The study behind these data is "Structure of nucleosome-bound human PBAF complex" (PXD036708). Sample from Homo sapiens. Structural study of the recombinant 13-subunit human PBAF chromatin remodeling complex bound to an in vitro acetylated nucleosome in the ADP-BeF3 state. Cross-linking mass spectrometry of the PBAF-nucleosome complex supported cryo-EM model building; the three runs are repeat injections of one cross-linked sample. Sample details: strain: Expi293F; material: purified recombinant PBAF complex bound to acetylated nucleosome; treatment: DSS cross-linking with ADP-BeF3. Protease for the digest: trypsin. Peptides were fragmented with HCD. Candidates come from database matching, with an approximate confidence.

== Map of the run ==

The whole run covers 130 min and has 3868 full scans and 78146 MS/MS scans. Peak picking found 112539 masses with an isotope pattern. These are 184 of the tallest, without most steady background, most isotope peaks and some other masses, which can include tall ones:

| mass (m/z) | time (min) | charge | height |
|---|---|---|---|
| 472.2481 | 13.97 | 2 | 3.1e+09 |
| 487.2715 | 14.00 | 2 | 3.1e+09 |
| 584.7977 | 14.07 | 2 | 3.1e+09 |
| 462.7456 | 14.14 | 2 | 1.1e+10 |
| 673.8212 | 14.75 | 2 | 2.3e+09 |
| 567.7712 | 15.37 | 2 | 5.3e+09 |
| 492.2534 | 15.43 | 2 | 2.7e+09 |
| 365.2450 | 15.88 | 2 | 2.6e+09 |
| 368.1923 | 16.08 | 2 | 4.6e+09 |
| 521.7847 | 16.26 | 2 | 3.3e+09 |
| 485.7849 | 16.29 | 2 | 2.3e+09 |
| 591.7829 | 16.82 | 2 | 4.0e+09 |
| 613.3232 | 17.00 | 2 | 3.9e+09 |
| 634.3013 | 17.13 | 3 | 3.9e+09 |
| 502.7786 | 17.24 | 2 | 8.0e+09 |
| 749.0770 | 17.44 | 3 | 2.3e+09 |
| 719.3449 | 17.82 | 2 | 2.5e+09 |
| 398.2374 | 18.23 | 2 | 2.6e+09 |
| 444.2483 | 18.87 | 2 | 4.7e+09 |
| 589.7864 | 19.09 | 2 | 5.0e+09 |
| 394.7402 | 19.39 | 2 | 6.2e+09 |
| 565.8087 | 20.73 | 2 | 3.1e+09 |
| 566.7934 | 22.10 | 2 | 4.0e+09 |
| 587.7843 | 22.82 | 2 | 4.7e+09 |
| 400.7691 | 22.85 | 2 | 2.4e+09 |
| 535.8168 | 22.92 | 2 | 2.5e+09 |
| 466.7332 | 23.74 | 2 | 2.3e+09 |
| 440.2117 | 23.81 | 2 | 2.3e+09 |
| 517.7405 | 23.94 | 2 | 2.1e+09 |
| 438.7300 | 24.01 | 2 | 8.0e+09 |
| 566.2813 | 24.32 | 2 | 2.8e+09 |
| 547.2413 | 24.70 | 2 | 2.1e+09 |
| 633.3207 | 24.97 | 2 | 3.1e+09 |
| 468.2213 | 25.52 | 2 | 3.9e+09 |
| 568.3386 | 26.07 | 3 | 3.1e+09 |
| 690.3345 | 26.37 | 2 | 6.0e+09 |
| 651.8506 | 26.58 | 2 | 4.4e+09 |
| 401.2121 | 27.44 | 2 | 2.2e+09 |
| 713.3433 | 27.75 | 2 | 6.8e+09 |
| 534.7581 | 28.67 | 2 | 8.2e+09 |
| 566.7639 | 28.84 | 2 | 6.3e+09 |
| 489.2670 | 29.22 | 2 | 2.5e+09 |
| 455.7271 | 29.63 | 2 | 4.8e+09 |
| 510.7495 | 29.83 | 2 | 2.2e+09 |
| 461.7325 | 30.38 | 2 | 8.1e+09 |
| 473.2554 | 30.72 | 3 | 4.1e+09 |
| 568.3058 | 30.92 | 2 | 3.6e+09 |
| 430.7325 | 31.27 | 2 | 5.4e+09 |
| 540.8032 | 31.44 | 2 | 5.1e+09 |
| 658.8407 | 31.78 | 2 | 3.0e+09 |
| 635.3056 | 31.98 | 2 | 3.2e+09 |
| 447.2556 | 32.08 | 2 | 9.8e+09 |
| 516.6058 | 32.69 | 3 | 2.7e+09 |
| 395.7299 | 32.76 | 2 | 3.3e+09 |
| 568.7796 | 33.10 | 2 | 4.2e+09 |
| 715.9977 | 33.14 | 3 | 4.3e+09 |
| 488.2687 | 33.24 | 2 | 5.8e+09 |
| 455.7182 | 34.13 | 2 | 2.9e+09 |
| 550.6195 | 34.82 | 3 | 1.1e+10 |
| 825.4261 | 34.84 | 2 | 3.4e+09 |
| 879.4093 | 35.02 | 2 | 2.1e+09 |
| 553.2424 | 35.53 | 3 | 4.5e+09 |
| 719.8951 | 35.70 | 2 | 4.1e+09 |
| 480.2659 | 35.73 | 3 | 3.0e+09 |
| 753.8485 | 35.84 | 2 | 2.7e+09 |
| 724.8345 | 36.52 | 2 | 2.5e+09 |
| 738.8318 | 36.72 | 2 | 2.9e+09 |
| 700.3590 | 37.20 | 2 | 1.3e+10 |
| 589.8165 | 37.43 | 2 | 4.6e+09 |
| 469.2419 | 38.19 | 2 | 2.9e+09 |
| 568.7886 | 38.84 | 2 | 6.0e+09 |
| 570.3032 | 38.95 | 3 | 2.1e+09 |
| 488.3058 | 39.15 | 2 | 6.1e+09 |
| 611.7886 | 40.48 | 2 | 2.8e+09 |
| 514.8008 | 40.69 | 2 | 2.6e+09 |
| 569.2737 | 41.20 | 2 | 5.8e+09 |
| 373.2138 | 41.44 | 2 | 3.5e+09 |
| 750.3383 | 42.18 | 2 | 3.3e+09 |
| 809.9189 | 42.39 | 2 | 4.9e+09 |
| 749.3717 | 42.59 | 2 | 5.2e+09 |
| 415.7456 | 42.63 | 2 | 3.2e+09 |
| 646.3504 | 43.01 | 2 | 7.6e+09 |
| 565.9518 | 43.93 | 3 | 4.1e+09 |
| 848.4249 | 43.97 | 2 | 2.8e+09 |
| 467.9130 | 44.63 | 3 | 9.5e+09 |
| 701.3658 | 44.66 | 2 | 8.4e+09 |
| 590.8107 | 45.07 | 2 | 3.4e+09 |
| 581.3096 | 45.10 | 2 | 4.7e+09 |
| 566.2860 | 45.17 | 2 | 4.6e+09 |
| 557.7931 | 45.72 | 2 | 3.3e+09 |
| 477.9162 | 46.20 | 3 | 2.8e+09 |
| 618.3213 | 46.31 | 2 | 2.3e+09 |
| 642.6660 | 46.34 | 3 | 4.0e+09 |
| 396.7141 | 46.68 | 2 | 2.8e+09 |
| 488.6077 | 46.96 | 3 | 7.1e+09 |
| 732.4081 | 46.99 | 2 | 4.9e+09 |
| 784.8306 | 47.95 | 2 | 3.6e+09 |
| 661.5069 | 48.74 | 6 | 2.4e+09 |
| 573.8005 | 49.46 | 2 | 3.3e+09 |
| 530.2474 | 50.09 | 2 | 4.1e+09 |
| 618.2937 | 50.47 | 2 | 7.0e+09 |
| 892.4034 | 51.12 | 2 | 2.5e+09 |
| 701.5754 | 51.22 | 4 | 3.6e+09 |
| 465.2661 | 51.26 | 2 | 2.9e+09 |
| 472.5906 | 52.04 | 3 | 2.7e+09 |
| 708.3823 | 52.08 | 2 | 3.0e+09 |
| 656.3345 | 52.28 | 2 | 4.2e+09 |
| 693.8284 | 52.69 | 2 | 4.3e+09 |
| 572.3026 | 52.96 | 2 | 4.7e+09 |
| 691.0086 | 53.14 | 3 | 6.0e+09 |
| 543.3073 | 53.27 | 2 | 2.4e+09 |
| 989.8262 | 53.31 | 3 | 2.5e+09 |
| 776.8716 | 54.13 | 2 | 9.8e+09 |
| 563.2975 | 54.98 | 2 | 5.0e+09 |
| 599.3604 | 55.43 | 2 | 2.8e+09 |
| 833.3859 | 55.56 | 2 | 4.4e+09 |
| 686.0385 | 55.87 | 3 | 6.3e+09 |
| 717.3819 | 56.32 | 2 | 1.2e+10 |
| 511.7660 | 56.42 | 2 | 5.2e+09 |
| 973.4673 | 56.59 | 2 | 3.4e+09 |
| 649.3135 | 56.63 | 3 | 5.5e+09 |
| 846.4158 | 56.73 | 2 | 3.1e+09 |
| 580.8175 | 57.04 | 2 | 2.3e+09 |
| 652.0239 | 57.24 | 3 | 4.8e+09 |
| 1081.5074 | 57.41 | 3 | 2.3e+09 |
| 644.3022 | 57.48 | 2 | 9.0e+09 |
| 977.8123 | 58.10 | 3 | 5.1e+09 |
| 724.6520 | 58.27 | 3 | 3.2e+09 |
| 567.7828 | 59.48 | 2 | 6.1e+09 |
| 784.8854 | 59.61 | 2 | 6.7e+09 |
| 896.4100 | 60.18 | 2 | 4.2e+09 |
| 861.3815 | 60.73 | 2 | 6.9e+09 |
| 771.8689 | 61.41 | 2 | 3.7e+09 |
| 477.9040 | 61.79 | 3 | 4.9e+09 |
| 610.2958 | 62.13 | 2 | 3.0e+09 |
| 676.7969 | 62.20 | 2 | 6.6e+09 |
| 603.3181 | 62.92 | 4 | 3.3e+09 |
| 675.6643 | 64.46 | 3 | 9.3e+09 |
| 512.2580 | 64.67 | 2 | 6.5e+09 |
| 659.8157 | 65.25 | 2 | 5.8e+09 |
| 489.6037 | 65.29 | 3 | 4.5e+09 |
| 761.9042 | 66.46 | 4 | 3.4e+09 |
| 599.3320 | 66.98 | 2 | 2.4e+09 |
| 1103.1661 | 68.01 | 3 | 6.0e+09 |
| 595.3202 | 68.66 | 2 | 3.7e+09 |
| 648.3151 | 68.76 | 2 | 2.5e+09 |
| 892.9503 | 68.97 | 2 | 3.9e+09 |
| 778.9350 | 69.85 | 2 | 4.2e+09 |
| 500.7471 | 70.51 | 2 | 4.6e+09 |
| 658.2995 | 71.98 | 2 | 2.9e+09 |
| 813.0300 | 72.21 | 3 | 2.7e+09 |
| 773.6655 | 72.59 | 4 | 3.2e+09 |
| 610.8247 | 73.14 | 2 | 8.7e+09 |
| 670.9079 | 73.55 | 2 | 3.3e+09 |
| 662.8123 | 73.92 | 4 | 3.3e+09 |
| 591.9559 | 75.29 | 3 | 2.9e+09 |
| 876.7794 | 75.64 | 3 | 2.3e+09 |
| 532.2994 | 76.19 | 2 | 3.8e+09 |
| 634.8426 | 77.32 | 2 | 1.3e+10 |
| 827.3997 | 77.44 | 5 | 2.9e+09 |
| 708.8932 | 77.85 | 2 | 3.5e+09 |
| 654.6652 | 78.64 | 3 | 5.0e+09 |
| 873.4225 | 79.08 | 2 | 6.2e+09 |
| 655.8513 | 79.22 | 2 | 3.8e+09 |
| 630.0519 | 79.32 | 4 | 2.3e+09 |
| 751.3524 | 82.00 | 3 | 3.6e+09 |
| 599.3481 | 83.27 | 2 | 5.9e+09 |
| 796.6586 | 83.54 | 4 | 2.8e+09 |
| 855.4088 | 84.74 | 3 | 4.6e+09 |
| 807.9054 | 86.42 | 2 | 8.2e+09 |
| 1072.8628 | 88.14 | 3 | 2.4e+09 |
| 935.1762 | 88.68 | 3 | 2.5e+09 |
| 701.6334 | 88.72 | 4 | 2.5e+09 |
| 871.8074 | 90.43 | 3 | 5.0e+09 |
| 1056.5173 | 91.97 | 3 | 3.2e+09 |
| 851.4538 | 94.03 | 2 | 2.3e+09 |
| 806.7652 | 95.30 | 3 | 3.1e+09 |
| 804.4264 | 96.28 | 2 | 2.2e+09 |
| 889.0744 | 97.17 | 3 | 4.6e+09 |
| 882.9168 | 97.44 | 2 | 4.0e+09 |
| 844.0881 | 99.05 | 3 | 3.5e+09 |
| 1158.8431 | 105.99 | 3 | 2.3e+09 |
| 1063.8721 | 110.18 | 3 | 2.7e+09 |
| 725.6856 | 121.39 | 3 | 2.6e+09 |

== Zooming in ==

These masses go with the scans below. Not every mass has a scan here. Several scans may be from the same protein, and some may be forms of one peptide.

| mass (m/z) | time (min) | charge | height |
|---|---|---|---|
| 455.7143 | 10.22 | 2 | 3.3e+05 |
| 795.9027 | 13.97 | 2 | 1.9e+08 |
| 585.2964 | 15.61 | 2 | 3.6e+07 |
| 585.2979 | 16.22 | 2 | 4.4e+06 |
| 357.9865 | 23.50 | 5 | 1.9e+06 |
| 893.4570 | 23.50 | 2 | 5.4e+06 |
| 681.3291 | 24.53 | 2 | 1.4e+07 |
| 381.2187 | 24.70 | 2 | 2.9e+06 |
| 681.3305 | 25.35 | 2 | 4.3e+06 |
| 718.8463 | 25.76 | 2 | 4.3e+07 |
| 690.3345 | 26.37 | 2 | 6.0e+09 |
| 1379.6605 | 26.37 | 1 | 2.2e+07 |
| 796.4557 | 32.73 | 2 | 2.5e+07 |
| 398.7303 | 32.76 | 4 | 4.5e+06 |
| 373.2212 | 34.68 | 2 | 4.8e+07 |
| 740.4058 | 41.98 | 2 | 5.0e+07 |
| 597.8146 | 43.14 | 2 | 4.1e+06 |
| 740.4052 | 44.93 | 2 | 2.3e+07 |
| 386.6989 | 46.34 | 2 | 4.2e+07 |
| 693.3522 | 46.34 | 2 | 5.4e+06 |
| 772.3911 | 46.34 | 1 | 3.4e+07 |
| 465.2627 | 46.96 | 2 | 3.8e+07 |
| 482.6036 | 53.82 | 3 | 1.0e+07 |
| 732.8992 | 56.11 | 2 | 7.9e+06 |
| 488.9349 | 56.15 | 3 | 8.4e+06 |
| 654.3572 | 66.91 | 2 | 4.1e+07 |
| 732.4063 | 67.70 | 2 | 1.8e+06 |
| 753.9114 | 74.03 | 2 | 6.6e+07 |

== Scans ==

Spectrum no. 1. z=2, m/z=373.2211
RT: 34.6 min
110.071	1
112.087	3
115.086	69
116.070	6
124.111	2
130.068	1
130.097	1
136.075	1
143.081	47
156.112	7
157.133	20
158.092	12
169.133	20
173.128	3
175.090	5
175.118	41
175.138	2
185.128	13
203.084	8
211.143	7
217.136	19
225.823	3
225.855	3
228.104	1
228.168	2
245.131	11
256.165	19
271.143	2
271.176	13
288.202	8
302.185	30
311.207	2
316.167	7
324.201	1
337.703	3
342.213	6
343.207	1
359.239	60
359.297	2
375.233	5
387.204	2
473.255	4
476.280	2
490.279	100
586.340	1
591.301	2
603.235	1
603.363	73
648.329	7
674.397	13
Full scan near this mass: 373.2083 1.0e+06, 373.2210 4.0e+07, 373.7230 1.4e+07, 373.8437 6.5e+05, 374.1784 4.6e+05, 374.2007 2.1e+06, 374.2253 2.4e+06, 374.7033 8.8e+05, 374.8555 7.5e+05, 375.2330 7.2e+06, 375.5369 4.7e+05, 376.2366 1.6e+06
Explained peaks: 175.12 [y1], 288.20 [y2], 359.24 [y3], 490.28 [y4], 603.36 [y5], 302.19 [y5²⁺], 674.40 [y6], 337.70 [y6²⁺], 143.08 [b2], 256.17 [b3], 387.20 [b4], 158.09 [y1-NH3], 271.18 [y2-NH3], 342.21 [y3-NH3], 473.26 [y4-NH3], 586.34 [y5-NH3], 115.09 [a2], 228.17 [a3], 157.13 [int AL-CO], 175.09 [int MA-CO], 185.13 [int AL], 203.08 [int MA], 217.14 [int LM-CO], 245.13 [int LM], 316.17 [int ALM], 112.09 [immonium R-NH3]
Candidate sequences:
* AALMALR: very high, 99%
Source protein: AT-rich interactive domain-containing protein 2 (ARID2, Q68CP9)

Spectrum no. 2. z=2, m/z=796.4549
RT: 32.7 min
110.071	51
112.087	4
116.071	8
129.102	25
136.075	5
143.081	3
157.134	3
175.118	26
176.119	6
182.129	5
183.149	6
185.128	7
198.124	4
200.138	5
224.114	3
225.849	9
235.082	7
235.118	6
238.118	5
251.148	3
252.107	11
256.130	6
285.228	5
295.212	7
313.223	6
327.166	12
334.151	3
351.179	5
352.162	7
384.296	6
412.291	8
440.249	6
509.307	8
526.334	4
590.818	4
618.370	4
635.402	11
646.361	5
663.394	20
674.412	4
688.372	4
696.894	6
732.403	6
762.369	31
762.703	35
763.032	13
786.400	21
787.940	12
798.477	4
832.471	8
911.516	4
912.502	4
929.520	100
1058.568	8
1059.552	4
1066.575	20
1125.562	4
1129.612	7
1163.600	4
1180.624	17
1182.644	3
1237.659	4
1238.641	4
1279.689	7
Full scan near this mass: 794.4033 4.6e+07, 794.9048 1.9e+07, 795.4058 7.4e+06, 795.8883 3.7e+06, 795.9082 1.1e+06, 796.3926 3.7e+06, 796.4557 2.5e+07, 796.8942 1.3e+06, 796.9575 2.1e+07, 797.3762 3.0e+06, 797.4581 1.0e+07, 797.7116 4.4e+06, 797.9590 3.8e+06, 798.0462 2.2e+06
Explained peaks: 175.12 [y1], 674.41 [y6], 832.47 [y8], 929.52 [y9], 1066.58 [y10], 1180.62 [y11], 590.82 [y11²⁺], 1279.69 [y12], 696.89 [y13²⁺], 732.40 [y14²⁺], 200.14 [b2], 313.22 [b3], 412.29 [b4], 526.33 [b5], 663.39 [b6], 911.52 [y9-H2O], 912.50 [y9-NH3], 1163.60 [y11-NH3], 688.37 [y13-NH3²⁺], 182.13 [b2-H2O], 295.21 [b3-H2O], 509.31 [b5-NH3], 646.36 [b6-NH3], 285.23 [a3], 384.30 [a4], 635.40 [a6], 787.94 [precursor-NH3²⁺], 143.08 [int AA], 157.13 [int AI-CO], 185.13 [int AI], 224.11 [int NH-CO], 235.12 [int HP], 238.12 [int PSA-H2O], 252.11 [int NH], 256.13 [int PSA], 327.17 [int PSAA], 351.18 [int VNH], 440.25 [int PSAAL], 110.07 [immonium H], 112.09 [immonium R-NH3]
Candidate sequences:
* KAIVNHPSAALMALR: very high, 99%
Source protein: AT-rich interactive domain-containing protein 2 (ARID2, Q68CP9)

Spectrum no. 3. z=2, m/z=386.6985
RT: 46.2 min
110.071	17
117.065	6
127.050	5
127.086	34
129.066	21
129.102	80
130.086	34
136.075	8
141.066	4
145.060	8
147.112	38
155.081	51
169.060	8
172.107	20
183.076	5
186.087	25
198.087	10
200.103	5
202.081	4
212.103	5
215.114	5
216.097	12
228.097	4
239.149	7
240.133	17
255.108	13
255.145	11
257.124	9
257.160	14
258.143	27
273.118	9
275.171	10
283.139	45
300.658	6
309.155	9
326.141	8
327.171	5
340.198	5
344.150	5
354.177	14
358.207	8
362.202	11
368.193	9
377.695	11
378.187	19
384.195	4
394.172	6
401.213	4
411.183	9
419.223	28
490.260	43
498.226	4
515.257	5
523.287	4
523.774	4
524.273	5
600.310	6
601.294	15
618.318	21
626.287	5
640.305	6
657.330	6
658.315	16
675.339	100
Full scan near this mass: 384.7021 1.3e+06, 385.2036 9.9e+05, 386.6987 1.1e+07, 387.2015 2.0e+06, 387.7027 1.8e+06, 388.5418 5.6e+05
Explained peaks: 147.11 [y1], 275.17 [y2], 362.20 [y3], 419.22 [y4], 490.26 [y5], 618.32 [y6], 675.34 [y7], 155.08 [b2], 283.14 [b3], 354.18 [b4], 498.23 [b6], 626.29 [b7], 129.10 [y1-H2O], 130.09 [y1-NH3], 257.16 [y2-H2O], 258.14 [y2-NH3], 401.21 [y4-H2O], 600.31 [y6-H2O], 601.29 [y6-NH3], 300.66 [y6-H2O²⁺], 657.33 [y7-H2O], 658.32 [y7-NH3], 394.17 [b5-NH3], 127.09 [a2], 255.15 [a3], 377.70 [precursor-H2O²⁺], 378.19 [precursor-NH3²⁺], 117.07 [int GS-CO], 127.05 [int GS-H2O], 129.07 [int AG], 145.06 [int GS], 172.11 [int QA-CO], 186.09 [int GQ], 198.09 [int SQ-H2O], 200.10 [int QA], 216.10 [int SQ], 255.11 [int GSQ-H2O], 257.12 [int GQA], 273.12 [int GSQ]
Candidate sequences:
* PGQAGSQK: very high, 99%
Source protein: AT-rich interactive domain-containing protein 2 (ARID2, Q68CP9)

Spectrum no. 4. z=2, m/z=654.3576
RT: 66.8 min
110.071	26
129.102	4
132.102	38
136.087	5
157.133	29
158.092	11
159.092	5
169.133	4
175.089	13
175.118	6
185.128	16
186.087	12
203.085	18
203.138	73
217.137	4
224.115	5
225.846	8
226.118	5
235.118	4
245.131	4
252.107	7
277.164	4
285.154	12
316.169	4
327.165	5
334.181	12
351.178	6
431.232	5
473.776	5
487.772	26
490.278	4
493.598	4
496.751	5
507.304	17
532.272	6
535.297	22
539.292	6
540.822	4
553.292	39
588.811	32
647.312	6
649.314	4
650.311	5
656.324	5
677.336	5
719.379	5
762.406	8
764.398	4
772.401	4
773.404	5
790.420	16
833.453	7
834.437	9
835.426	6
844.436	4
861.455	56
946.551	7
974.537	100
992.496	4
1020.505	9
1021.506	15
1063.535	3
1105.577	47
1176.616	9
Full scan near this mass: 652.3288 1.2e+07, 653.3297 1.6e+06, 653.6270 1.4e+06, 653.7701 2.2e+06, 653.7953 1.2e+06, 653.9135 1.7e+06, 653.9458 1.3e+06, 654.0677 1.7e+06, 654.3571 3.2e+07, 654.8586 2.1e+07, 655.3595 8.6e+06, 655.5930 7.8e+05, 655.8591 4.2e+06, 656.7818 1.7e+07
Explained peaks: 132.10 [y1], 203.14 [y2], 334.18 [y3], 185.13 [b2], 535.30 [b5], 719.38 [b7], 790.42 [b8], 861.46 [b9], 431.23 [b9²⁺], 974.54 [b10], 487.77 [b10²⁺], 1105.58 [b11], 553.29 [b11²⁺], 1176.62 [b12], 588.81 [b12²⁺], 316.17 [y3-H2O], 772.40 [b8-H2O], 157.13 [a2], 507.30 [a5], 175.09 [int MA-CO], 203.09 [int MA], 217.14 [int LM-CO], 224.12 [int NH-CO], 235.12 [int HP], 245.13 [int LM], 252.11 [int NH], 327.17 [int PSAA], 351.18 [int VNH], 110.07 [immonium H]
Candidate sequences:
* AIVNHPSAALMAL: very high, 99%
Source protein: AT-rich interactive domain-containing protein 2 (ARID2, Q68CP9)

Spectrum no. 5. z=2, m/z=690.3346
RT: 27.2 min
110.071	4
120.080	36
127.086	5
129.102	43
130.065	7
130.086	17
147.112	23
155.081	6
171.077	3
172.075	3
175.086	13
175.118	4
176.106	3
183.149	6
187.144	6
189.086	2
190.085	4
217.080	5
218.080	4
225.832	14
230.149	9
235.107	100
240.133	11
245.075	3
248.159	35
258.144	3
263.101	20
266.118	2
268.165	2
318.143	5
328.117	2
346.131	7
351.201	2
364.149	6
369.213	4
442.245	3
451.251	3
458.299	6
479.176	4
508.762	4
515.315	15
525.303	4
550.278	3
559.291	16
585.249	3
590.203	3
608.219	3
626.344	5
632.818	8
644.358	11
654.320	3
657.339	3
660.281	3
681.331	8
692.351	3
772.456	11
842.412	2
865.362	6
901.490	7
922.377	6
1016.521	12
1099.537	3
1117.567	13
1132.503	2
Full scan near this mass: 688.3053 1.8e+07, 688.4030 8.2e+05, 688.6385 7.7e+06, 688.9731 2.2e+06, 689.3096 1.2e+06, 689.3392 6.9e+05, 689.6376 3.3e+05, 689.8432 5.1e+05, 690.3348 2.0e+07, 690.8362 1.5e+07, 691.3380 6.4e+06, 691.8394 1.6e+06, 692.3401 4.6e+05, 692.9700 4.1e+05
Explained peaks: 147.11 [y1], 248.16 [y2], 458.30 [y4], 515.32 [y5], 644.36 [y6], 772.46 [y7], 901.49 [y8], 451.25 [y8²⁺], 1016.52 [y9], 508.76 [y9²⁺], 1117.57 [y10], 559.29 [y10²⁺], 632.82 [y11²⁺], 263.10 [b2], 364.15 [b3], 479.18 [b4], 608.22 [b5], 865.36 [b7], 922.38 [b8], 1132.50 [b10], 129.10 [y1-H2O], 130.09 [y1-NH3], 230.15 [y2-H2O], 626.34 [y6-H2O], 442.25 [y8-H2O²⁺], 550.28 [y10-H2O²⁺], 590.20 [b5-H2O], 235.11 [a2], 681.33 [precursor-H2O²⁺], 127.09 [int GP-CO], 155.08 [int GP], 189.09 [int TD-CO], 217.08 [int TD], 240.13 [int EK-H2O], 245.08 [int DE], 258.14 [int EK], 268.17 [int GPI], 369.21 [int GPIT], 120.08 [immonium F]
Candidate sequences:
* DFTDEKEGPITK: very high, 99%
Source protein: AT-rich interactive domain-containing protein 2 (ARID2, Q68CP9)

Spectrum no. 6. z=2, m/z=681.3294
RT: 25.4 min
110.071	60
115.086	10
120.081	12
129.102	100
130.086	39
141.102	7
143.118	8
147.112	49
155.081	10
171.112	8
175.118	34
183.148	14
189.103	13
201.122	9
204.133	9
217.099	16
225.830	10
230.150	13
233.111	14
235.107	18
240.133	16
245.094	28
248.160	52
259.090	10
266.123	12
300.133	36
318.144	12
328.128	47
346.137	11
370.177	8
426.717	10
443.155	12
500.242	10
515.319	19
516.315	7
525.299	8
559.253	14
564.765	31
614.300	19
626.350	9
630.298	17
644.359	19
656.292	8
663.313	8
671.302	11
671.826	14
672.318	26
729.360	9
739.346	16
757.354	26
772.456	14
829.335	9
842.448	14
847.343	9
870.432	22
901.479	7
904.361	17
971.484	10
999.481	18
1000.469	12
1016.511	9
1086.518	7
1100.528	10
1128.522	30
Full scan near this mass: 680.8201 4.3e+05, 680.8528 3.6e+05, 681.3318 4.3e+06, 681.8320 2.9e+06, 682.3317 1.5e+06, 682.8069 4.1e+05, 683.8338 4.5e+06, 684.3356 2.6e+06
Against scan 5, the neutral mass is about 18.01 Da lighter. Shared peaks include that scan's y1, y2, y5, y6, y7 and y9. Moved by the same mass: scan 5's b2 to 245.09, b3 to 346.14, b7 to 847.34, b8 to 904.36.
Explained peaks: 147.11 [y1], 248.16 [y2], 515.32 [y5], 644.36 [y6], 772.46 [y7], 1016.51 [y9], 245.09 [b2], 346.14 [b3], 847.34 [b7], 904.36 [b8], 129.10 [y1-H2O], 130.09 [y1-NH3], 230.15 [y2-H2O], 626.35 [y6-H2O], 999.48 [y9-NH3], 1100.53 [y10-NH3], 328.13 [b3-H2O], 443.16 [b4-H2O], 829.34 [b7-H2O], 217.10 [a2], 318.14 [a3], 672.32 [precursor-H2O²⁺], 120.08 [immonium F]
Candidate sequences:
* D[-18.0106]FTDEKEGPITK: high, 85%
Source protein: AT-rich interactive domain-containing protein 2 (ARID2, Q68CP9)

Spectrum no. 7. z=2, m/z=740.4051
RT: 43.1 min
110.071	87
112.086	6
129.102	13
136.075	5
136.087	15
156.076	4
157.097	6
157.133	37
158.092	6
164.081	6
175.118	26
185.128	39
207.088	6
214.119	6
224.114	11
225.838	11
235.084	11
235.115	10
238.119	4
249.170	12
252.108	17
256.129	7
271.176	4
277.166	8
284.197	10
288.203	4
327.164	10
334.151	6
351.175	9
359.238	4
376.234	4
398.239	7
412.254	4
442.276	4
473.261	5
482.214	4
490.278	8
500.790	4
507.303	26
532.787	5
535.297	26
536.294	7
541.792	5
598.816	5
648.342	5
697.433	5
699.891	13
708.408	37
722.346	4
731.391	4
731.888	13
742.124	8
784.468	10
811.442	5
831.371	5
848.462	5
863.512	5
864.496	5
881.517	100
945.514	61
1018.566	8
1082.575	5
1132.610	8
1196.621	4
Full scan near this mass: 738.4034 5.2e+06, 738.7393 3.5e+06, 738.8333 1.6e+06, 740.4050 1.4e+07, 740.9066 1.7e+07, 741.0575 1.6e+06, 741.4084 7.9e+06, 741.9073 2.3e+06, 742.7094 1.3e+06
Relative to scan 1, this peptide measures about 734.37 Da heavier. Shared peaks include that scan's y1, y2 and y3.
Explained peaks: 175.12 [y1], 288.20 [y2], 359.24 [y3], 848.46 [y8], 945.51 [y9], 473.26 [y9²⁺], 1082.58 [y10], 541.79 [y10²⁺], 1196.62 [y11], 598.82 [y11²⁺], 648.34 [y12²⁺], 185.13 [b2], 284.20 [b3], 398.24 [b4], 535.30 [b5], 158.09 [y1-NH3], 271.18 [y2-NH3], 442.28 [y4-CH4SO], 697.43 [y7-CH4SO], 784.47 [y8-CH4SO], 881.52 [y9-CH4SO], 532.79 [y10-H2O²⁺], 157.13 [a2], 507.30 [a5], 708.41 [precursor-CH4SO²⁺], 731.89 [precursor-NH3²⁺], 214.12 [int VN], 224.11 [int NH-CO], 238.12 [int PSA-H2O], 252.11 [int NH], 256.13 [int PSA], 327.16 [int PSAA], 351.18 [int VNH], 110.07 [immonium H], 112.09 [immonium R-NH3]
Candidate sequences:
* AIVNHPSAALM[+15.9949]ALR: very high, 99%
Source protein: AT-rich interactive domain-containing protein 2 (ARID2, Q68CP9)

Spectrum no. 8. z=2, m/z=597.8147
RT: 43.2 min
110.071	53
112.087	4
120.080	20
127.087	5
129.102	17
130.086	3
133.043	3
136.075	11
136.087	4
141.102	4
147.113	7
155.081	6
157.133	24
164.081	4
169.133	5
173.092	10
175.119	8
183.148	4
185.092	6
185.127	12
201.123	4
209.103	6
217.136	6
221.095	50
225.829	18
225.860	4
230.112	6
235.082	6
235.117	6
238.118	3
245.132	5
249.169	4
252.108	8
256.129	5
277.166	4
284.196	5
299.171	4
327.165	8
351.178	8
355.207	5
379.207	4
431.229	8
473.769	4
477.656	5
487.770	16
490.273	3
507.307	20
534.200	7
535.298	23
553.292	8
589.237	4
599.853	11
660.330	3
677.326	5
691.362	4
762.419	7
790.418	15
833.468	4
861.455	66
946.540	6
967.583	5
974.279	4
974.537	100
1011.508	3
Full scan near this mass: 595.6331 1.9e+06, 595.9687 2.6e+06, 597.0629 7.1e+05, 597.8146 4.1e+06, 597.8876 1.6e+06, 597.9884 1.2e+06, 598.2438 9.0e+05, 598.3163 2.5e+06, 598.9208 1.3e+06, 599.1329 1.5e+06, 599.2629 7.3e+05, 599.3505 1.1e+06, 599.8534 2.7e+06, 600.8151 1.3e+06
Compared with scan 4, this peptide measures about 113.09 Da lighter. The peaks in common include scan 4's b2, b5, b8, b9, b9²⁺, b10, b10²⁺ and b11²⁺. Moved by the same mass: that scan's y3 to 221.10 (y2 here).
Explained peaks: 221.10 [y2], 660.33 [y7], 185.13 [b2], 284.20 [b3], 535.30 [b5], 790.42 [b8], 861.46 [b9], 431.23 [b9²⁺], 974.54 [b10], 487.77 [b10²⁺], 553.29 [b11²⁺], 157.13 [a2], 762.42 [a8], 946.54 [a10], 185.09 [int PS], 217.14 [int LM-CO], 230.11 [int SAA], 235.12 [int HP], 238.12 [int PSA-H2O], 245.13 [int LM], 252.11 [int NH], 256.13 [int PSA], 327.17 [int PSAA], 351.18 [int VNH], 110.07 [immonium H]
Candidate sequences:
* AIVNHPSAALMA: very high, 99%
Source protein: AT-rich interactive domain-containing protein 2 (ARID2, Q68CP9)

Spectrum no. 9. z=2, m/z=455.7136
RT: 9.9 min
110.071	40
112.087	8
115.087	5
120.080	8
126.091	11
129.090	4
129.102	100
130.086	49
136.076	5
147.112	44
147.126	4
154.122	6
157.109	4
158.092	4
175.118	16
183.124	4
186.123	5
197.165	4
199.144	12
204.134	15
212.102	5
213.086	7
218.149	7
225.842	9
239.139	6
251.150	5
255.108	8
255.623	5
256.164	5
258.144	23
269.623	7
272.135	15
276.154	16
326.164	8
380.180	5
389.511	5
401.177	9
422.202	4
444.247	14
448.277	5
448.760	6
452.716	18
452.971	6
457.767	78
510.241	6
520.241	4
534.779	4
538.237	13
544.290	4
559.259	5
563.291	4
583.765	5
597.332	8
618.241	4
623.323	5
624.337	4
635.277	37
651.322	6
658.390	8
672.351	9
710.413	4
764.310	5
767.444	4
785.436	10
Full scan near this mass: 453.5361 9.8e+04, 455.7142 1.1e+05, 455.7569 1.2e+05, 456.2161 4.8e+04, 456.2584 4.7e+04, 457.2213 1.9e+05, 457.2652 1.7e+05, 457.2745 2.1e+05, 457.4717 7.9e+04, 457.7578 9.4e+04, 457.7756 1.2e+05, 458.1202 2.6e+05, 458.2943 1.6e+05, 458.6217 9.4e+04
Explained peaks: 147.11 [y1], 276.15 [y2], 272.14 [b2], 520.24 [b4], 635.28 [b5], 764.31 [b6], 129.10 [y1-H2O], 130.09 [y1-NH3], 258.14 [y2-H2O], 255.11 [b2-NH3], 618.24 [b5-NH3], 112.09 [immonium R-NH3], 120.08 [immonium F]
Candidate sequences:
* RDFTDEK: high, 95%
Source protein: AT-rich interactive domain-containing protein 2 (ARID2, Q68CP9)

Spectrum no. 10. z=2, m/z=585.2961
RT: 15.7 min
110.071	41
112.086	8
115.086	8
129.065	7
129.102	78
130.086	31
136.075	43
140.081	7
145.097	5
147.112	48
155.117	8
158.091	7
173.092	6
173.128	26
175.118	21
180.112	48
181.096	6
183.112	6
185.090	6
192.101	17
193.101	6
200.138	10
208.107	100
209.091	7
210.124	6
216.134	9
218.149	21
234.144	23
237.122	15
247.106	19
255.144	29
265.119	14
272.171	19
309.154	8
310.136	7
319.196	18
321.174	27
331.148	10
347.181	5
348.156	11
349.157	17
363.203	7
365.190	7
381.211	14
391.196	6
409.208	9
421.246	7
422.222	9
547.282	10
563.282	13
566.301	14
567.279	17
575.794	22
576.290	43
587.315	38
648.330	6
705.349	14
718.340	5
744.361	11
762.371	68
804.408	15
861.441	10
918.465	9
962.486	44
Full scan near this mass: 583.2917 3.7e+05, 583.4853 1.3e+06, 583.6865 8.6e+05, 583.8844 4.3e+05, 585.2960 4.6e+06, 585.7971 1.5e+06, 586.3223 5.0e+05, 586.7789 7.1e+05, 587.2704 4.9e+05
Explained peaks: 175.12 [y1], 272.17 [y2], 547.28 [y5], 648.33 [y6], 705.35 [y7], 762.37 [y8], 861.44 [y9], 309.15 [b3], 158.09 [y1-NH3], 255.14 [y2-NH3], 744.36 [y8-H2O], 422.22 [y9-H2O²⁺], 208.11 [b2-H2O], 209.09 [b2-NH3], 391.20 [b4-NH3], 576.29 [precursor-H2O²⁺], 112.09 [immonium R-NH3]
Candidate sequences:
* QPT[-18.0106]VGGTSSTPR: low, 55%
Source protein: AT-rich interactive domain-containing protein 2 (ARID2, Q68CP9), if the peptide is right

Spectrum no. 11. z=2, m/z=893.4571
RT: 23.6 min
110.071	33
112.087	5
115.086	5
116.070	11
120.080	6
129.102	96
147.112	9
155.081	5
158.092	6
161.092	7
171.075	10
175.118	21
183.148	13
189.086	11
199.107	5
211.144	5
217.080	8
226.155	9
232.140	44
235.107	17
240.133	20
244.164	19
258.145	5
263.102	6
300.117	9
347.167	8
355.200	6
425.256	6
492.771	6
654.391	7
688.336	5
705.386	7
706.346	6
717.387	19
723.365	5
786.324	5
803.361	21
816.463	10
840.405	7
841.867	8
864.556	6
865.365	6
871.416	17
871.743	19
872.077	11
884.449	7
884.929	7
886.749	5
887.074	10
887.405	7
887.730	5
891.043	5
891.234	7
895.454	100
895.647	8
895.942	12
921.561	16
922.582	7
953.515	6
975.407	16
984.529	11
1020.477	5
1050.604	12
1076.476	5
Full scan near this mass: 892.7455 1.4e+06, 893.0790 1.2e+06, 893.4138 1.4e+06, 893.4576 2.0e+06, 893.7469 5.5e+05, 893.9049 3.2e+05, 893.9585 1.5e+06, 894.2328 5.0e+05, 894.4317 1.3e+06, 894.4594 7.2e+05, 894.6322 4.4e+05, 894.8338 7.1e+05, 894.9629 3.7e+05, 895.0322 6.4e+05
Relative to scan 5, this peptide measures about 406.24 Da heavier. The peaks in common include scan 5's b2 and b7. Shifted by that mass: that scan's y5 to 921.56 (y8 here), y6 to 1050.60 (y9 here).
Explained peaks: 175.12 [y1], 425.26 [y3], 921.56 [y8], 1050.60 [y9], 263.10 [b2], 865.37 [b7], 158.09 [y1-NH3], 235.11 [a2], 884.45 [precursor-H2O²⁺], 110.07 [immonium H], 112.09 [immonium R-NH3], 120.08 [immonium F]
Candidate sequences:
* DFTDEKEGPITKHIR: high, 90%
Source protein: AT-rich interactive domain-containing protein 2 (ARID2, Q68CP9)

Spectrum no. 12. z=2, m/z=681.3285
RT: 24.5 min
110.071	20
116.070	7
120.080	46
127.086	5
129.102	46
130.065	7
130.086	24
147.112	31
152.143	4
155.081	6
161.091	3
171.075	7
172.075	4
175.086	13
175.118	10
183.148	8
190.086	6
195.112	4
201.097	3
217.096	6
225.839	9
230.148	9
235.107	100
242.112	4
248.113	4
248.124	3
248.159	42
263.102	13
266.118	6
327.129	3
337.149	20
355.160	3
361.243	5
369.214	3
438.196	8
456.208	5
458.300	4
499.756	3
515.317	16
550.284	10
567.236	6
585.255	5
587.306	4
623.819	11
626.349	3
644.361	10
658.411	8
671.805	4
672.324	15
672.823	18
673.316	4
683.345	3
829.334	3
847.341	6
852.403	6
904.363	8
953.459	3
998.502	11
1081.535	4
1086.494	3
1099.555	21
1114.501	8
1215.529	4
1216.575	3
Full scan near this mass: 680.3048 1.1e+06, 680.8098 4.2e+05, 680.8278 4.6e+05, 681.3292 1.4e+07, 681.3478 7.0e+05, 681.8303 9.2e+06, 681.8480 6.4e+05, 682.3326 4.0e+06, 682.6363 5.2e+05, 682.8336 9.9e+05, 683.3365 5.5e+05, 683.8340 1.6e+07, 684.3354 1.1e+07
Same precursor as scan 6. A modification may sit on another residue here, which would move the fragments between the two sites. Recurring here: scan 6's b7, b8, y1, y2, y5 and y6.
Explained peaks: 147.11 [y1], 248.16 [y2], 361.24 [y3], 458.30 [y4], 515.32 [y5], 644.36 [y6], 998.50 [y9], 499.76 [y9²⁺], 1099.56 [y10], 550.28 [y10²⁺], 623.82 [y11²⁺], 263.10 [b2], 847.34 [b7], 904.36 [b8], 1114.50 [b10], 1215.53 [b11], 129.10 [y1-H2O], 130.09 [y1-NH3], 230.15 [y2-H2O], 626.35 [y6-H2O], 1081.54 [y10-H2O], 829.33 [b7-H2O], 235.11 [a2], 672.32 [precursor-H2O²⁺], 672.82 [precursor-NH3²⁺], 127.09 [int GP-CO], 155.08 [int GP], 337.15 [int D[-18.0106]EK-H2O], 355.16 [int D[-18.0106]EK], 369.21 [int GPIT], 456.21 [int TD[-18.0106]EK], 120.08 [immonium F]
Candidate sequences:
* DFTD[-18.0106]EKEGPITK: low, 60%
* DFTDE[-18.0106]KEGPITK: very low, 25%
Source protein: AT-rich interactive domain-containing protein 2 (ARID2, Q68CP9)

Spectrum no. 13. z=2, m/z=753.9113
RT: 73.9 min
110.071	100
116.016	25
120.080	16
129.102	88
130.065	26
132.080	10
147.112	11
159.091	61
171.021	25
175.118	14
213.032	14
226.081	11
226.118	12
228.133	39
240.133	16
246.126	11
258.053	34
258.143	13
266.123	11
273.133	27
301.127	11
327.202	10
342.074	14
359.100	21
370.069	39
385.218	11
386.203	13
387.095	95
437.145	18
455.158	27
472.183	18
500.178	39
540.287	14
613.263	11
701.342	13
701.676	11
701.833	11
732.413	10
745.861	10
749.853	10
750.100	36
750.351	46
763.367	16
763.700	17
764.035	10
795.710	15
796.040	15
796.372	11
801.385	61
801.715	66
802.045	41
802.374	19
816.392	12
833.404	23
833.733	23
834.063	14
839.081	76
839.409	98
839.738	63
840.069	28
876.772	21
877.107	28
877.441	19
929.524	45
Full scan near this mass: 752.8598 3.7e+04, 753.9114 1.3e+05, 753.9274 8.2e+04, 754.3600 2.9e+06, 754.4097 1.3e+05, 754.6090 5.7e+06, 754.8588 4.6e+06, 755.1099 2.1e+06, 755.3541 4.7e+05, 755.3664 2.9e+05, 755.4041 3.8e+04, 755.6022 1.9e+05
Explained peaks: none
Candidate sequences: none found

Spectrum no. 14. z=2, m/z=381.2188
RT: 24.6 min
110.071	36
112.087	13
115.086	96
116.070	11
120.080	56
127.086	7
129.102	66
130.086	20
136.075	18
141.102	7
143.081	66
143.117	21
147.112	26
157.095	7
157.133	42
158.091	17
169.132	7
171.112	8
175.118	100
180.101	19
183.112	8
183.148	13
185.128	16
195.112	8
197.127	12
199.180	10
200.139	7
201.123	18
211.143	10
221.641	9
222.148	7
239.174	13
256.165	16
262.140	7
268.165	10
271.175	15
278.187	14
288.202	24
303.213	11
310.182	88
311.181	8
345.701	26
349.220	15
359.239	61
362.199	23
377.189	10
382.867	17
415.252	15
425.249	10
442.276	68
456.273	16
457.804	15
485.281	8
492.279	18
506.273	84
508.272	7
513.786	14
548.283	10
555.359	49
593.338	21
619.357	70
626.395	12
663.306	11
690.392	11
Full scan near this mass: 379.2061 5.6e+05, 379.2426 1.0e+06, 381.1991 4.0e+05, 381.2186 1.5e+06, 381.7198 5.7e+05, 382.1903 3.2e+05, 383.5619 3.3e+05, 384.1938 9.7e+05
Relative to scan 1, this peptide measures about 16.00 Da heavier. Recurring here: that scan's b2, b3, y1, y2 and y3. Moved by the same mass, divided by the ion's charge: that scan's y4 to 506.27, y5 to 619.36, y5²⁺ to 310.18, y6 to 690.39, y6²⁺ to 345.70.
Explained peaks: 175.12 [y1], 288.20 [y2], 359.24 [y3], 506.27 [y4], 619.36 [y5], 310.18 [y5²⁺], 690.39 [y6], 345.70 [y6²⁺], 143.08 [b2], 256.17 [b3], 158.09 [y1-NH3], 271.18 [y2-NH3], 442.28 [y4-CH4SO], 555.36 [y5-CH4SO], 626.40 [y6-CH4SO], 115.09 [a2], 349.22 [precursor-CH4SO²⁺], 157.13 [int AL-CO], 185.13 [int AL], 112.09 [immonium R-NH3]
Candidate sequences:
* AALM[+15.9949]ALR: very high, 99%
Source protein: AT-rich interactive domain-containing protein 2 (ARID2, Q68CP9)

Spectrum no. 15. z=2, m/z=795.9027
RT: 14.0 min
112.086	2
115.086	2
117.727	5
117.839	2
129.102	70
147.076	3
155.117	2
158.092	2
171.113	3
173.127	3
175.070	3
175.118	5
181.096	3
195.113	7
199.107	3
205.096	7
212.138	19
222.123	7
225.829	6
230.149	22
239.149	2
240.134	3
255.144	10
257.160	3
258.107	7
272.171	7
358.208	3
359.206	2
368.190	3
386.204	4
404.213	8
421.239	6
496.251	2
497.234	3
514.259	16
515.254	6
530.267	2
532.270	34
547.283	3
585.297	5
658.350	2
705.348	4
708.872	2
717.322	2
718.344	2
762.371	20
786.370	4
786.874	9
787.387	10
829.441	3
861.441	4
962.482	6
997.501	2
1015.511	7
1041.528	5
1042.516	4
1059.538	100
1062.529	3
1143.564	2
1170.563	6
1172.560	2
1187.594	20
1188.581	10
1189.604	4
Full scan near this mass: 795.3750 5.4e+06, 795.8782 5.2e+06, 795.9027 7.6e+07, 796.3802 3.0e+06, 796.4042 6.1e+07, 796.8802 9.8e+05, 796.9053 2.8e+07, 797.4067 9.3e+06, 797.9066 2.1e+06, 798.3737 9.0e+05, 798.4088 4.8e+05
Explained peaks: 175.12 [y1], 272.17 [y2], 547.28 [y5], 705.35 [y7], 762.37 [y8], 861.44 [y9], 962.48 [y10], 1059.54 [y11], 530.27 [y11²⁺], 1187.59 [y12], 658.35 [y13²⁺], 708.87 [y14²⁺], 175.07 [b2], 404.21 [b4], 532.27 [b5], 829.44 [b8], 158.09 [y1-NH3], 255.14 [y2-NH3], 1041.53 [y11-H2O], 1042.52 [y11-NH3], 1170.56 [y12-NH3], 585.30 [y12-H2O²⁺], 258.11 [b3-H2O], 386.20 [b4-H2O], 514.26 [b5-H2O], 147.08 [a2], 787.39 [precursor-NH3²⁺], 171.11 [int PT-CO], 181.10 [int PT-H2O], 199.11 [int PT], 212.14 [int TK-H2O], 230.15 [int TK], 257.16 [int KQ], 358.21 [int TKQ], 112.09 [immonium R-NH3]
Candidate sequences:
* SSTKQPTVGGTSSTPR: very high, 99%
Source protein: AT-rich interactive domain-containing protein 2 (ARID2, Q68CP9)

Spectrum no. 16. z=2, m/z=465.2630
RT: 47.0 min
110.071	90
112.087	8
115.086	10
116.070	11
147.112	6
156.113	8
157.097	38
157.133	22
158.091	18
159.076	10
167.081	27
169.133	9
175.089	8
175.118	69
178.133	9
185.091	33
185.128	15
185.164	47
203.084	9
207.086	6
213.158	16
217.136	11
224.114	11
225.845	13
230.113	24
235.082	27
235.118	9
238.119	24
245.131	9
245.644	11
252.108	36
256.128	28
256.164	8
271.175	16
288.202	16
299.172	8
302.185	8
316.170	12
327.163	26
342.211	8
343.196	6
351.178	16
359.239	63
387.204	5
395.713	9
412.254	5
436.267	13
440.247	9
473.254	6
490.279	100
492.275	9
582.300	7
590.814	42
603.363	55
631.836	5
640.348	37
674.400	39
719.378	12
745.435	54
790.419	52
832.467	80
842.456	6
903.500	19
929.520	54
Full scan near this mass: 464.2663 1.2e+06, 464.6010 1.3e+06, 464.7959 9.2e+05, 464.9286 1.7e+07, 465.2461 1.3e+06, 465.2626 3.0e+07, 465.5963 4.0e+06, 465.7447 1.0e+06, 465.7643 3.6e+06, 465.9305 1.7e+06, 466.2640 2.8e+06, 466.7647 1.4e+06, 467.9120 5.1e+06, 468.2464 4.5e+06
Compared with scan 1, the neutral mass is about 184.08 Da heavier. Shared peaks include scan 1's y1, y2, y3, y4, y5, y5²⁺ and y6. Shifted by that mass: scan 1's b2 to 327.16 (b4 here), b3 to 440.25 (b5 here).
Explained peaks: 175.12 [y1], 288.20 [y2], 359.24 [y3], 490.28 [y4], 245.64 [y4²⁺], 603.36 [y5], 302.19 [y5²⁺], 674.40 [y6], 745.44 [y7], 832.47 [y8], 185.09 [b2], 256.13 [b3], 327.16 [b4], 440.25 [b5], 158.09 [y1-NH3], 271.18 [y2-NH3], 342.21 [y3-NH3], 473.25 [y4-NH3], 167.08 [b2-H2O], 238.12 [b3-H2O], 157.10 [a2], 299.17 [a4], 412.25 [a5], 929.52 [precursor], 157.13 [int AL-CO], 159.08 [int SA], 175.09 [int MA-CO], 185.13 [int AL], 203.08 [int MA], 217.14 [int LM-CO], 230.11 [int SAA], 245.13 [int LM], 256.16 [int AAL], 316.17 [int ALM], 343.20 [int SAAL], 387.20 [int AALM], 112.09 [immonium R-NH3]
Candidate sequences:
* PSAALMALR: very high, 99%
Source protein: AT-rich interactive domain-containing protein 2 (ARID2, Q68CP9)

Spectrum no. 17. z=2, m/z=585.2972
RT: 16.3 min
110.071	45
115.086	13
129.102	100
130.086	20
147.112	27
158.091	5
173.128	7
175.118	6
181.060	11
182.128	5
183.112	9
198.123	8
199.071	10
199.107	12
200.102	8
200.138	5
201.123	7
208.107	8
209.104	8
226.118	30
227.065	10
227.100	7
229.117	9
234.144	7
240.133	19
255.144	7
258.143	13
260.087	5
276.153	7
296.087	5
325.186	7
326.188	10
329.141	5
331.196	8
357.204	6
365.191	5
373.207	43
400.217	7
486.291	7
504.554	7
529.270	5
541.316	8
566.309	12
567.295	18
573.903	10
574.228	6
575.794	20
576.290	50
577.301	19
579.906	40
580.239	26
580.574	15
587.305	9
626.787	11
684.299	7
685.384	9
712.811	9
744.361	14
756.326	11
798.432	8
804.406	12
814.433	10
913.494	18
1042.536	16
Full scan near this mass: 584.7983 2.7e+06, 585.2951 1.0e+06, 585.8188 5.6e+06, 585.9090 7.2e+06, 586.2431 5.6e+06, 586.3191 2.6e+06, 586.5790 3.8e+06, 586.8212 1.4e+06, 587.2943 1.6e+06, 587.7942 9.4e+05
Explained peaks: 175.12 [y1], 529.27 [y5], 744.36 [y8], 226.12 [b2], 158.09 [y1-NH3], 255.14 [y2-NH3], 208.11 [b2-H2O], 198.12 [a2], 576.29 [precursor-H2O²⁺]
Candidate sequences:
* QPTVGGTSST[-18.0106]PR: very low, 15%
* QPTVGGTSS[-18.0106]TPR: very low, 10%
* QPTVGGTS[-18.0106]STPR: very low, 10%
Source protein: AT-rich interactive domain-containing protein 2 (ARID2, Q68CP9), if the peptide is right

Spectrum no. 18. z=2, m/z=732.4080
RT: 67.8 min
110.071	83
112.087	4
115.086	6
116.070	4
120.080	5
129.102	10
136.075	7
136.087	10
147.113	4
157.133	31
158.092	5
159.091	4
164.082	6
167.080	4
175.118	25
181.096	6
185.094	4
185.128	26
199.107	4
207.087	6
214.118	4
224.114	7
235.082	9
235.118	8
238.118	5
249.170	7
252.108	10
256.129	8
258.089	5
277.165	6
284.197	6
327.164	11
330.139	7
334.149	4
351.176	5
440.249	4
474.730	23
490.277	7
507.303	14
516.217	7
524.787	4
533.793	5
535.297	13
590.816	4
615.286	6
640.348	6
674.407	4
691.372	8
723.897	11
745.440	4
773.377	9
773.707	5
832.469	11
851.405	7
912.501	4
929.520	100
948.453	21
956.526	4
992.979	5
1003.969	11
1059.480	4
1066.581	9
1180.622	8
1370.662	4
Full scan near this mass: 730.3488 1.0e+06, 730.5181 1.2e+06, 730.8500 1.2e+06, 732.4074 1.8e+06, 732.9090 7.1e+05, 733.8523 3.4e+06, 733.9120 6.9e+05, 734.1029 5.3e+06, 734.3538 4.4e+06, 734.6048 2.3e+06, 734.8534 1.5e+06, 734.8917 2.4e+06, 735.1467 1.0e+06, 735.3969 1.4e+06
Compared with scan 7, this peptide measures about 15.99 Da lighter. Recurring here: that scan's b2, b3, b5 and y1. Moved by the same mass, divided by the ion's charge: that scan's y8 to 832.47, y9 to 929.52, y10 to 1066.58, y10²⁺ to 533.79, y11 to 1180.62.
Explained peaks: 175.12 [y1], 490.28 [y4], 745.44 [y7], 832.47 [y8], 929.52 [y9], 1066.58 [y10], 533.79 [y10²⁺], 1180.62 [y11], 590.82 [y11²⁺], 640.35 [y12²⁺], 185.13 [b2], 284.20 [b3], 535.30 [b5], 158.09 [y1-NH3], 912.50 [y9-NH3], 524.79 [y10-H2O²⁺], 956.53 [b10-H2O], 157.13 [a2], 507.30 [a5], 723.90 [precursor-NH3²⁺], 214.12 [int VN], 224.11 [int NH-CO], 235.12 [int HP], 238.12 [int PSA-H2O], 252.11 [int NH], 256.13 [int PSA], 327.16 [int PSAA], 351.18 [int VNH], 440.25 [int PSAAL], 110.07 [immonium H], 112.09 [immonium R-NH3]
Candidate sequences:
* AIVNHPSAALMALR: very high, 99%
Source protein: AT-rich interactive domain-containing protein 2 (ARID2, Q68CP9)

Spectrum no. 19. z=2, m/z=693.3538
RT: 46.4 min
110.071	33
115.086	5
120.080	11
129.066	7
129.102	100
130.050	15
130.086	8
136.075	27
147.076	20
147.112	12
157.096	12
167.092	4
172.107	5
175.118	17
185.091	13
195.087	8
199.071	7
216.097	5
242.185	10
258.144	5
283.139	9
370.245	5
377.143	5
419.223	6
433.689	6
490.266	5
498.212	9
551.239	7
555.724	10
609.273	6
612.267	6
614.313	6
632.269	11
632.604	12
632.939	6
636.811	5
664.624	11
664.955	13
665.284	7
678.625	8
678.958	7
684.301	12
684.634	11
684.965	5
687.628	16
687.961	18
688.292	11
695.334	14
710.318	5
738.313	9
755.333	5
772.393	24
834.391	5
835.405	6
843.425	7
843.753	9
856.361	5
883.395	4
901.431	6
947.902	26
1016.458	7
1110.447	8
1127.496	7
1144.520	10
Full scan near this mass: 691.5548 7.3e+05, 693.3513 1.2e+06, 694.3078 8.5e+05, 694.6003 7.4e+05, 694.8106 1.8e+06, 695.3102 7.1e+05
Compared with scan 3, this peptide measures about 613.31 Da heavier. The two peak together, so the shorter may have broken off the longer in the ion source. Shared peaks include that scan's y1, y4 and y5.
Explained peaks: 147.11 [y1], 419.22 [y4], 490.27 [y5], 772.39 [y8], 901.43 [y9], 1016.46 [y10], 1144.52 [y11], 636.81 [y12²⁺], 242.19 [b2], 370.25 [b3], 614.31 [b5], 129.10 [y1-H2O], 130.09 [y1-NH3], 258.14 [y2-NH3], 1127.50 [y11-NH3]
Candidate sequences:
* LKQDEPGQAGSQK: very high, 99%
Source protein: AT-rich interactive domain-containing protein 2 (ARID2, Q68CP9)

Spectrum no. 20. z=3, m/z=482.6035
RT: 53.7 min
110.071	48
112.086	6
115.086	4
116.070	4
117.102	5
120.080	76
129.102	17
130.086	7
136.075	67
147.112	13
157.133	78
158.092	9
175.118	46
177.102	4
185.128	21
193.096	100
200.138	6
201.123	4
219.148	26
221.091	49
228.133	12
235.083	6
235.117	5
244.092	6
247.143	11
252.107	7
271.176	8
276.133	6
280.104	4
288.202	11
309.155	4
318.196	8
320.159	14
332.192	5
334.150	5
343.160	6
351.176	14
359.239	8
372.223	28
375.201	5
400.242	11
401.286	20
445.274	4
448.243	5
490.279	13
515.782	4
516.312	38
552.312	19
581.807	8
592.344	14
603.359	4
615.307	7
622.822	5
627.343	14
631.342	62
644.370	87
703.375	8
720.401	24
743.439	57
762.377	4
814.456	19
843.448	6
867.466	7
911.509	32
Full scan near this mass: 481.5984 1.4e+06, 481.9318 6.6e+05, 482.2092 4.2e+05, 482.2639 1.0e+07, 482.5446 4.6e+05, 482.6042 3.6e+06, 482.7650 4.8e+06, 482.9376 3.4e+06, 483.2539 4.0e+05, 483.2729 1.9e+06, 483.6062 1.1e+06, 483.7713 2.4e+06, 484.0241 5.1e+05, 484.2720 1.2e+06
Relative to scan 18, the neutral mass is about 18.01 Da lighter. Recurring here: scan 18's b2, y1 and y4. Shifted by that mass, divided by the ion's charge: scan 18's y8 to 814.46, y9 to 911.51, y11²⁺ to 581.81, y12²⁺ to 631.34.
Explained peaks: 175.12 [y1], 288.20 [y2], 359.24 [y3], 490.28 [y4], 603.36 [y5], 814.46 [y8], 911.51 [y9], 581.81 [y11²⁺], 631.34 [y12²⁺], 185.13 [b2], 843.45 [b9], 158.09 [y1-NH3], 271.18 [y2-NH3], 515.78 [y10-H2O²⁺], 627.34 [b13-H2O²⁺], 157.13 [a2], 309.16 [int PS[-18.0106]AA], 351.18 [int VNH], 110.07 [immonium H], 112.09 [immonium R-NH3]
Candidate sequences:
* AIVNHPS[-18.0106]AALMALR: high, 85%
Source protein: AT-rich interactive domain-containing protein 2 (ARID2, Q68CP9)

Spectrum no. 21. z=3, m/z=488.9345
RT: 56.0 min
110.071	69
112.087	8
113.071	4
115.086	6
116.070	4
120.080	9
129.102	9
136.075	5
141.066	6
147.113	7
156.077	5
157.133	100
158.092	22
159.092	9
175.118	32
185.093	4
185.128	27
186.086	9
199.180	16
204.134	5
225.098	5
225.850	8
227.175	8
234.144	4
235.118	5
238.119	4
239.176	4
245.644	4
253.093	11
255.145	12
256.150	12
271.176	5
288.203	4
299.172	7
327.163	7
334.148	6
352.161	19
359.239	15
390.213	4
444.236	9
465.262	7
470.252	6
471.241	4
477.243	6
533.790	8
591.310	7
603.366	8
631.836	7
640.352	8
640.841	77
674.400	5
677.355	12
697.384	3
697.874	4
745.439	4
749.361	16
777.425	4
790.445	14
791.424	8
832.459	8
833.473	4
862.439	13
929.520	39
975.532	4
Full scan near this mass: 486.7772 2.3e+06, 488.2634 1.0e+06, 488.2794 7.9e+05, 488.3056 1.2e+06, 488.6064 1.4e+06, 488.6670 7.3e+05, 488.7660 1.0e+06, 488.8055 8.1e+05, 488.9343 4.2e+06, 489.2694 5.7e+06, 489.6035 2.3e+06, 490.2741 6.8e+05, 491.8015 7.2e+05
Relative to scan 18, this peptide measures about 0.98 Da heavier. The peaks in common include scan 18's b2, y1, y7, y9 and y10²⁺. Moved by the same mass, divided by the ion's charge: scan 18's y11²⁺ to 591.31, y12²⁺ to 640.84.
Explained peaks: 175.12 [y1], 288.20 [y2], 359.24 [y3], 245.64 [y4²⁺], 603.37 [y5], 674.40 [y6], 745.44 [y7], 929.52 [y9], 465.26 [y9²⁺], 533.79 [y10²⁺], 591.31 [y11²⁺], 640.84 [y12²⁺], 697.38 [y13²⁺], 185.13 [b2], 862.44 [b9], 975.53 [b10], 158.09 [y1-NH3], 271.18 [y2-NH3], 631.84 [y12-H2O²⁺], 157.13 [a2], 185.09 [int PS], 225.10 [int N[+0.9840]H-CO], 235.12 [int HP], 253.09 [int N[+0.9840]H], 327.16 [int PSAA], 352.16 [int VN[+0.9840]H], 110.07 [immonium H], 112.09 [immonium R-NH3]
Candidate sequences:
* AIVN[+0.9840]HPSAALMALR: very high, 99%
Source protein: AT-rich interactive domain-containing protein 2 (ARID2, Q68CP9)

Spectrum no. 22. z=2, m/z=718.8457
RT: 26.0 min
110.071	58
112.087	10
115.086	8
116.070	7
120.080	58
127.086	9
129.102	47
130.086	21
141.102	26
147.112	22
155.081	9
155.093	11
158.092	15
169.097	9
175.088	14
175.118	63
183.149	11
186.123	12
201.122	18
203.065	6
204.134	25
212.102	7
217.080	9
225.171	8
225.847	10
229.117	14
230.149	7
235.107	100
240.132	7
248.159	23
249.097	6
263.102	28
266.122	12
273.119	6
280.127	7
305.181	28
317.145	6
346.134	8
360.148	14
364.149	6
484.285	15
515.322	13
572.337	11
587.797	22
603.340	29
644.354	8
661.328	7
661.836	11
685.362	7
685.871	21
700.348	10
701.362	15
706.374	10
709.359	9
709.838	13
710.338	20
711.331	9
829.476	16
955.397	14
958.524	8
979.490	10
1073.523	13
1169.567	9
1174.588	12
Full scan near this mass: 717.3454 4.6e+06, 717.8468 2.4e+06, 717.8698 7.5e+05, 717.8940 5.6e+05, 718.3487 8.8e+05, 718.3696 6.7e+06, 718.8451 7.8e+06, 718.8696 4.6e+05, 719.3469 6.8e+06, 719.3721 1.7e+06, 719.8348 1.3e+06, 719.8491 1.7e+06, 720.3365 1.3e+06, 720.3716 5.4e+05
Relative to scan 5, the neutral mass is about 57.02 Da heavier. Recurring here: scan 5's b2, b3, y1, y2, y5 and y6. Shifted by that mass, divided by the ion's charge: that scan's y7 to 829.48, y8 to 958.52, y10 to 1174.59, y10²⁺ to 587.80, y11²⁺ to 661.33.
Explained peaks: 147.11 [y1], 248.16 [y2], 515.32 [y5], 644.35 [y6], 829.48 [y7], 958.52 [y8], 1174.59 [y10], 587.80 [y10²⁺], 661.33 [y11²⁺], 263.10 [b2], 364.15 [b3], 129.10 [y1-H2O], 130.09 [y1-NH3], 230.15 [y2-H2O], 346.13 [b3-H2O], 235.11 [a2], 709.84 [precursor-H2O²⁺], 710.34 [precursor-NH3²⁺], 120.08 [immonium F]
Candidate sequences:
* DFTDEK[+57.0215]EGPITK: moderate, 65%
Source protein: AT-rich interactive domain-containing protein 2 (ARID2, Q68CP9), if the peptide is right

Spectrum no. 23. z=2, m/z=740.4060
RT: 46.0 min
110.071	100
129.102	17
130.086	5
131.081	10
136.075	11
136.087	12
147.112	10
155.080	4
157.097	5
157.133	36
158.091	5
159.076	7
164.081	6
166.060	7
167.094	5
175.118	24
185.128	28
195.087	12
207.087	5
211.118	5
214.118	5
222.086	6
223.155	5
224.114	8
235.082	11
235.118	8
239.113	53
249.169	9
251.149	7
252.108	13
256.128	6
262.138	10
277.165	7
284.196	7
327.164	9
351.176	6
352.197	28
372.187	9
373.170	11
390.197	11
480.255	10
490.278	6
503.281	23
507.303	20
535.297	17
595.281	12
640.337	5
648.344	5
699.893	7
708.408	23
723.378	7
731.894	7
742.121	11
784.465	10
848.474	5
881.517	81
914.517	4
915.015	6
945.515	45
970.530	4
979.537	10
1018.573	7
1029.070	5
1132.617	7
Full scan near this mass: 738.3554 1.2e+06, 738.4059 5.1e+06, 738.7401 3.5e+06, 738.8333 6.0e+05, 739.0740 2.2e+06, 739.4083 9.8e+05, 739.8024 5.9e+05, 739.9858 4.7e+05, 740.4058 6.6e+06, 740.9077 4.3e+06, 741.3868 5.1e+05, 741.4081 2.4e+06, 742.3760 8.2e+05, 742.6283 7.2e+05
Same precursor as scan 7, but 3 min later. Recurring here: scan 7's b2, b3, b5, y1, y9 and y12²⁺.
Explained peaks: 175.12 [y1], 945.52 [y9], 648.34 [y12²⁺], 185.13 [b2], 284.20 [b3], 535.30 [b5], 158.09 [y1-NH3], 784.47 [y8-CH4SO], 881.52 [y9-CH4SO], 1018.57 [y10-CH4SO], 1132.62 [y11-CH4SO], 157.13 [a2], 507.30 [a5], 708.41 [precursor-CH4SO²⁺], 731.89 [precursor-NH3²⁺], 256.13 [int PSA], 327.16 [int PSAA], 351.18 [int VNH], 110.07 [immonium H]
Candidate sequences:
* AIVNHPSAALM[+15.9949]ALR: high, 90%
Source protein: AT-rich interactive domain-containing protein 2 (ARID2, Q68CP9)

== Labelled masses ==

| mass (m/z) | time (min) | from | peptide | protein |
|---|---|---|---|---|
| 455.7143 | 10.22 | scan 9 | RDFTDEK | ARID2 |
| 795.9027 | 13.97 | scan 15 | SSTKQPTVGGTSSTPR | ARID2 |
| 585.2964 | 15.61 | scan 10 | QPT[-18.0106]VGGTSSTPR (uncertain) | ARID2, if the peptide is right |
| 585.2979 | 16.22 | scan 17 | QPTVGGTSST[-18.0106]PR (only a guess) | ARID2, if the peptide is right |
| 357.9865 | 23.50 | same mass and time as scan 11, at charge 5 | DFTDEKEGPITKHIR | ARID2 |
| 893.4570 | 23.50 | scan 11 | DFTDEKEGPITKHIR | ARID2 |
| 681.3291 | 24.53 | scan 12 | DFTD[-18.0106]EKEGPITK (site uncertain) | ARID2 |
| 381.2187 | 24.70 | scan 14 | AALM[+15.9949]ALR | ARID2 |
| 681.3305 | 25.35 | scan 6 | D[-18.0106]FTDEKEGPITK | ARID2 |
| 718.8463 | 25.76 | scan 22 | DFTDEK[+57.0215]EGPITK (uncertain) | ARID2, if the peptide is right |
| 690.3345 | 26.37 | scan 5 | DFTDEKEGPITK | ARID2 |
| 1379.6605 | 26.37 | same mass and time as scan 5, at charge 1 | DFTDEKEGPITK | ARID2 |
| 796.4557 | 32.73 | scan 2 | KAIVNHPSAALMALR | ARID2 |
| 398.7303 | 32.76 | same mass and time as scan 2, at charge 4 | KAIVNHPSAALMALR | ARID2 |
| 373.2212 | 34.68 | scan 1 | AALMALR | ARID2 |
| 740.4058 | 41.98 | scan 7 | AIVNHPSAALM[+15.9949]ALR | ARID2 |
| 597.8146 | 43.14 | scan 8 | AIVNHPSAALMA | ARID2 |
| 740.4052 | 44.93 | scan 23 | AIVNHPSAALM[+15.9949]ALR | ARID2 |
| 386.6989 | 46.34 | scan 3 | PGQAGSQK | ARID2 |
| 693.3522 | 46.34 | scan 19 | LKQDEPGQAGSQK | ARID2 |
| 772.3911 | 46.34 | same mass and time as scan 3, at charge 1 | PGQAGSQK | ARID2 |
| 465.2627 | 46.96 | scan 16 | PSAALMALR | ARID2 |
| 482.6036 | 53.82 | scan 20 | AIVNHPS[-18.0106]AALMALR | ARID2 |
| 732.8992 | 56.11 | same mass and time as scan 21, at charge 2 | AIVN[+0.9840]HPSAALMALR | ARID2 |
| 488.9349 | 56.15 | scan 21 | AIVN[+0.9840]HPSAALMALR | ARID2 |
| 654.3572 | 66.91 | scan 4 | AIVNHPSAALMAL | ARID2 |
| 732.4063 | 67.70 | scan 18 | AIVNHPSAALMALR | ARID2 |
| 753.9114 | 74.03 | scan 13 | unknown | - |

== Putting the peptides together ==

- Scans 1, 2, 3, 4, 5, 6, 7, 8, 9, 11, 12, 14, 15, 16, 18, 19, 20, 21 and 23: 12 peptides of AT-rich interactive domain-containing protein 2 (ARID2, Q68CP9). These scans cover residues 1700-1728, 1731-1745 and 1754-1769 of its 1835 residues. Scans 10, 17 and 22 may belong here too.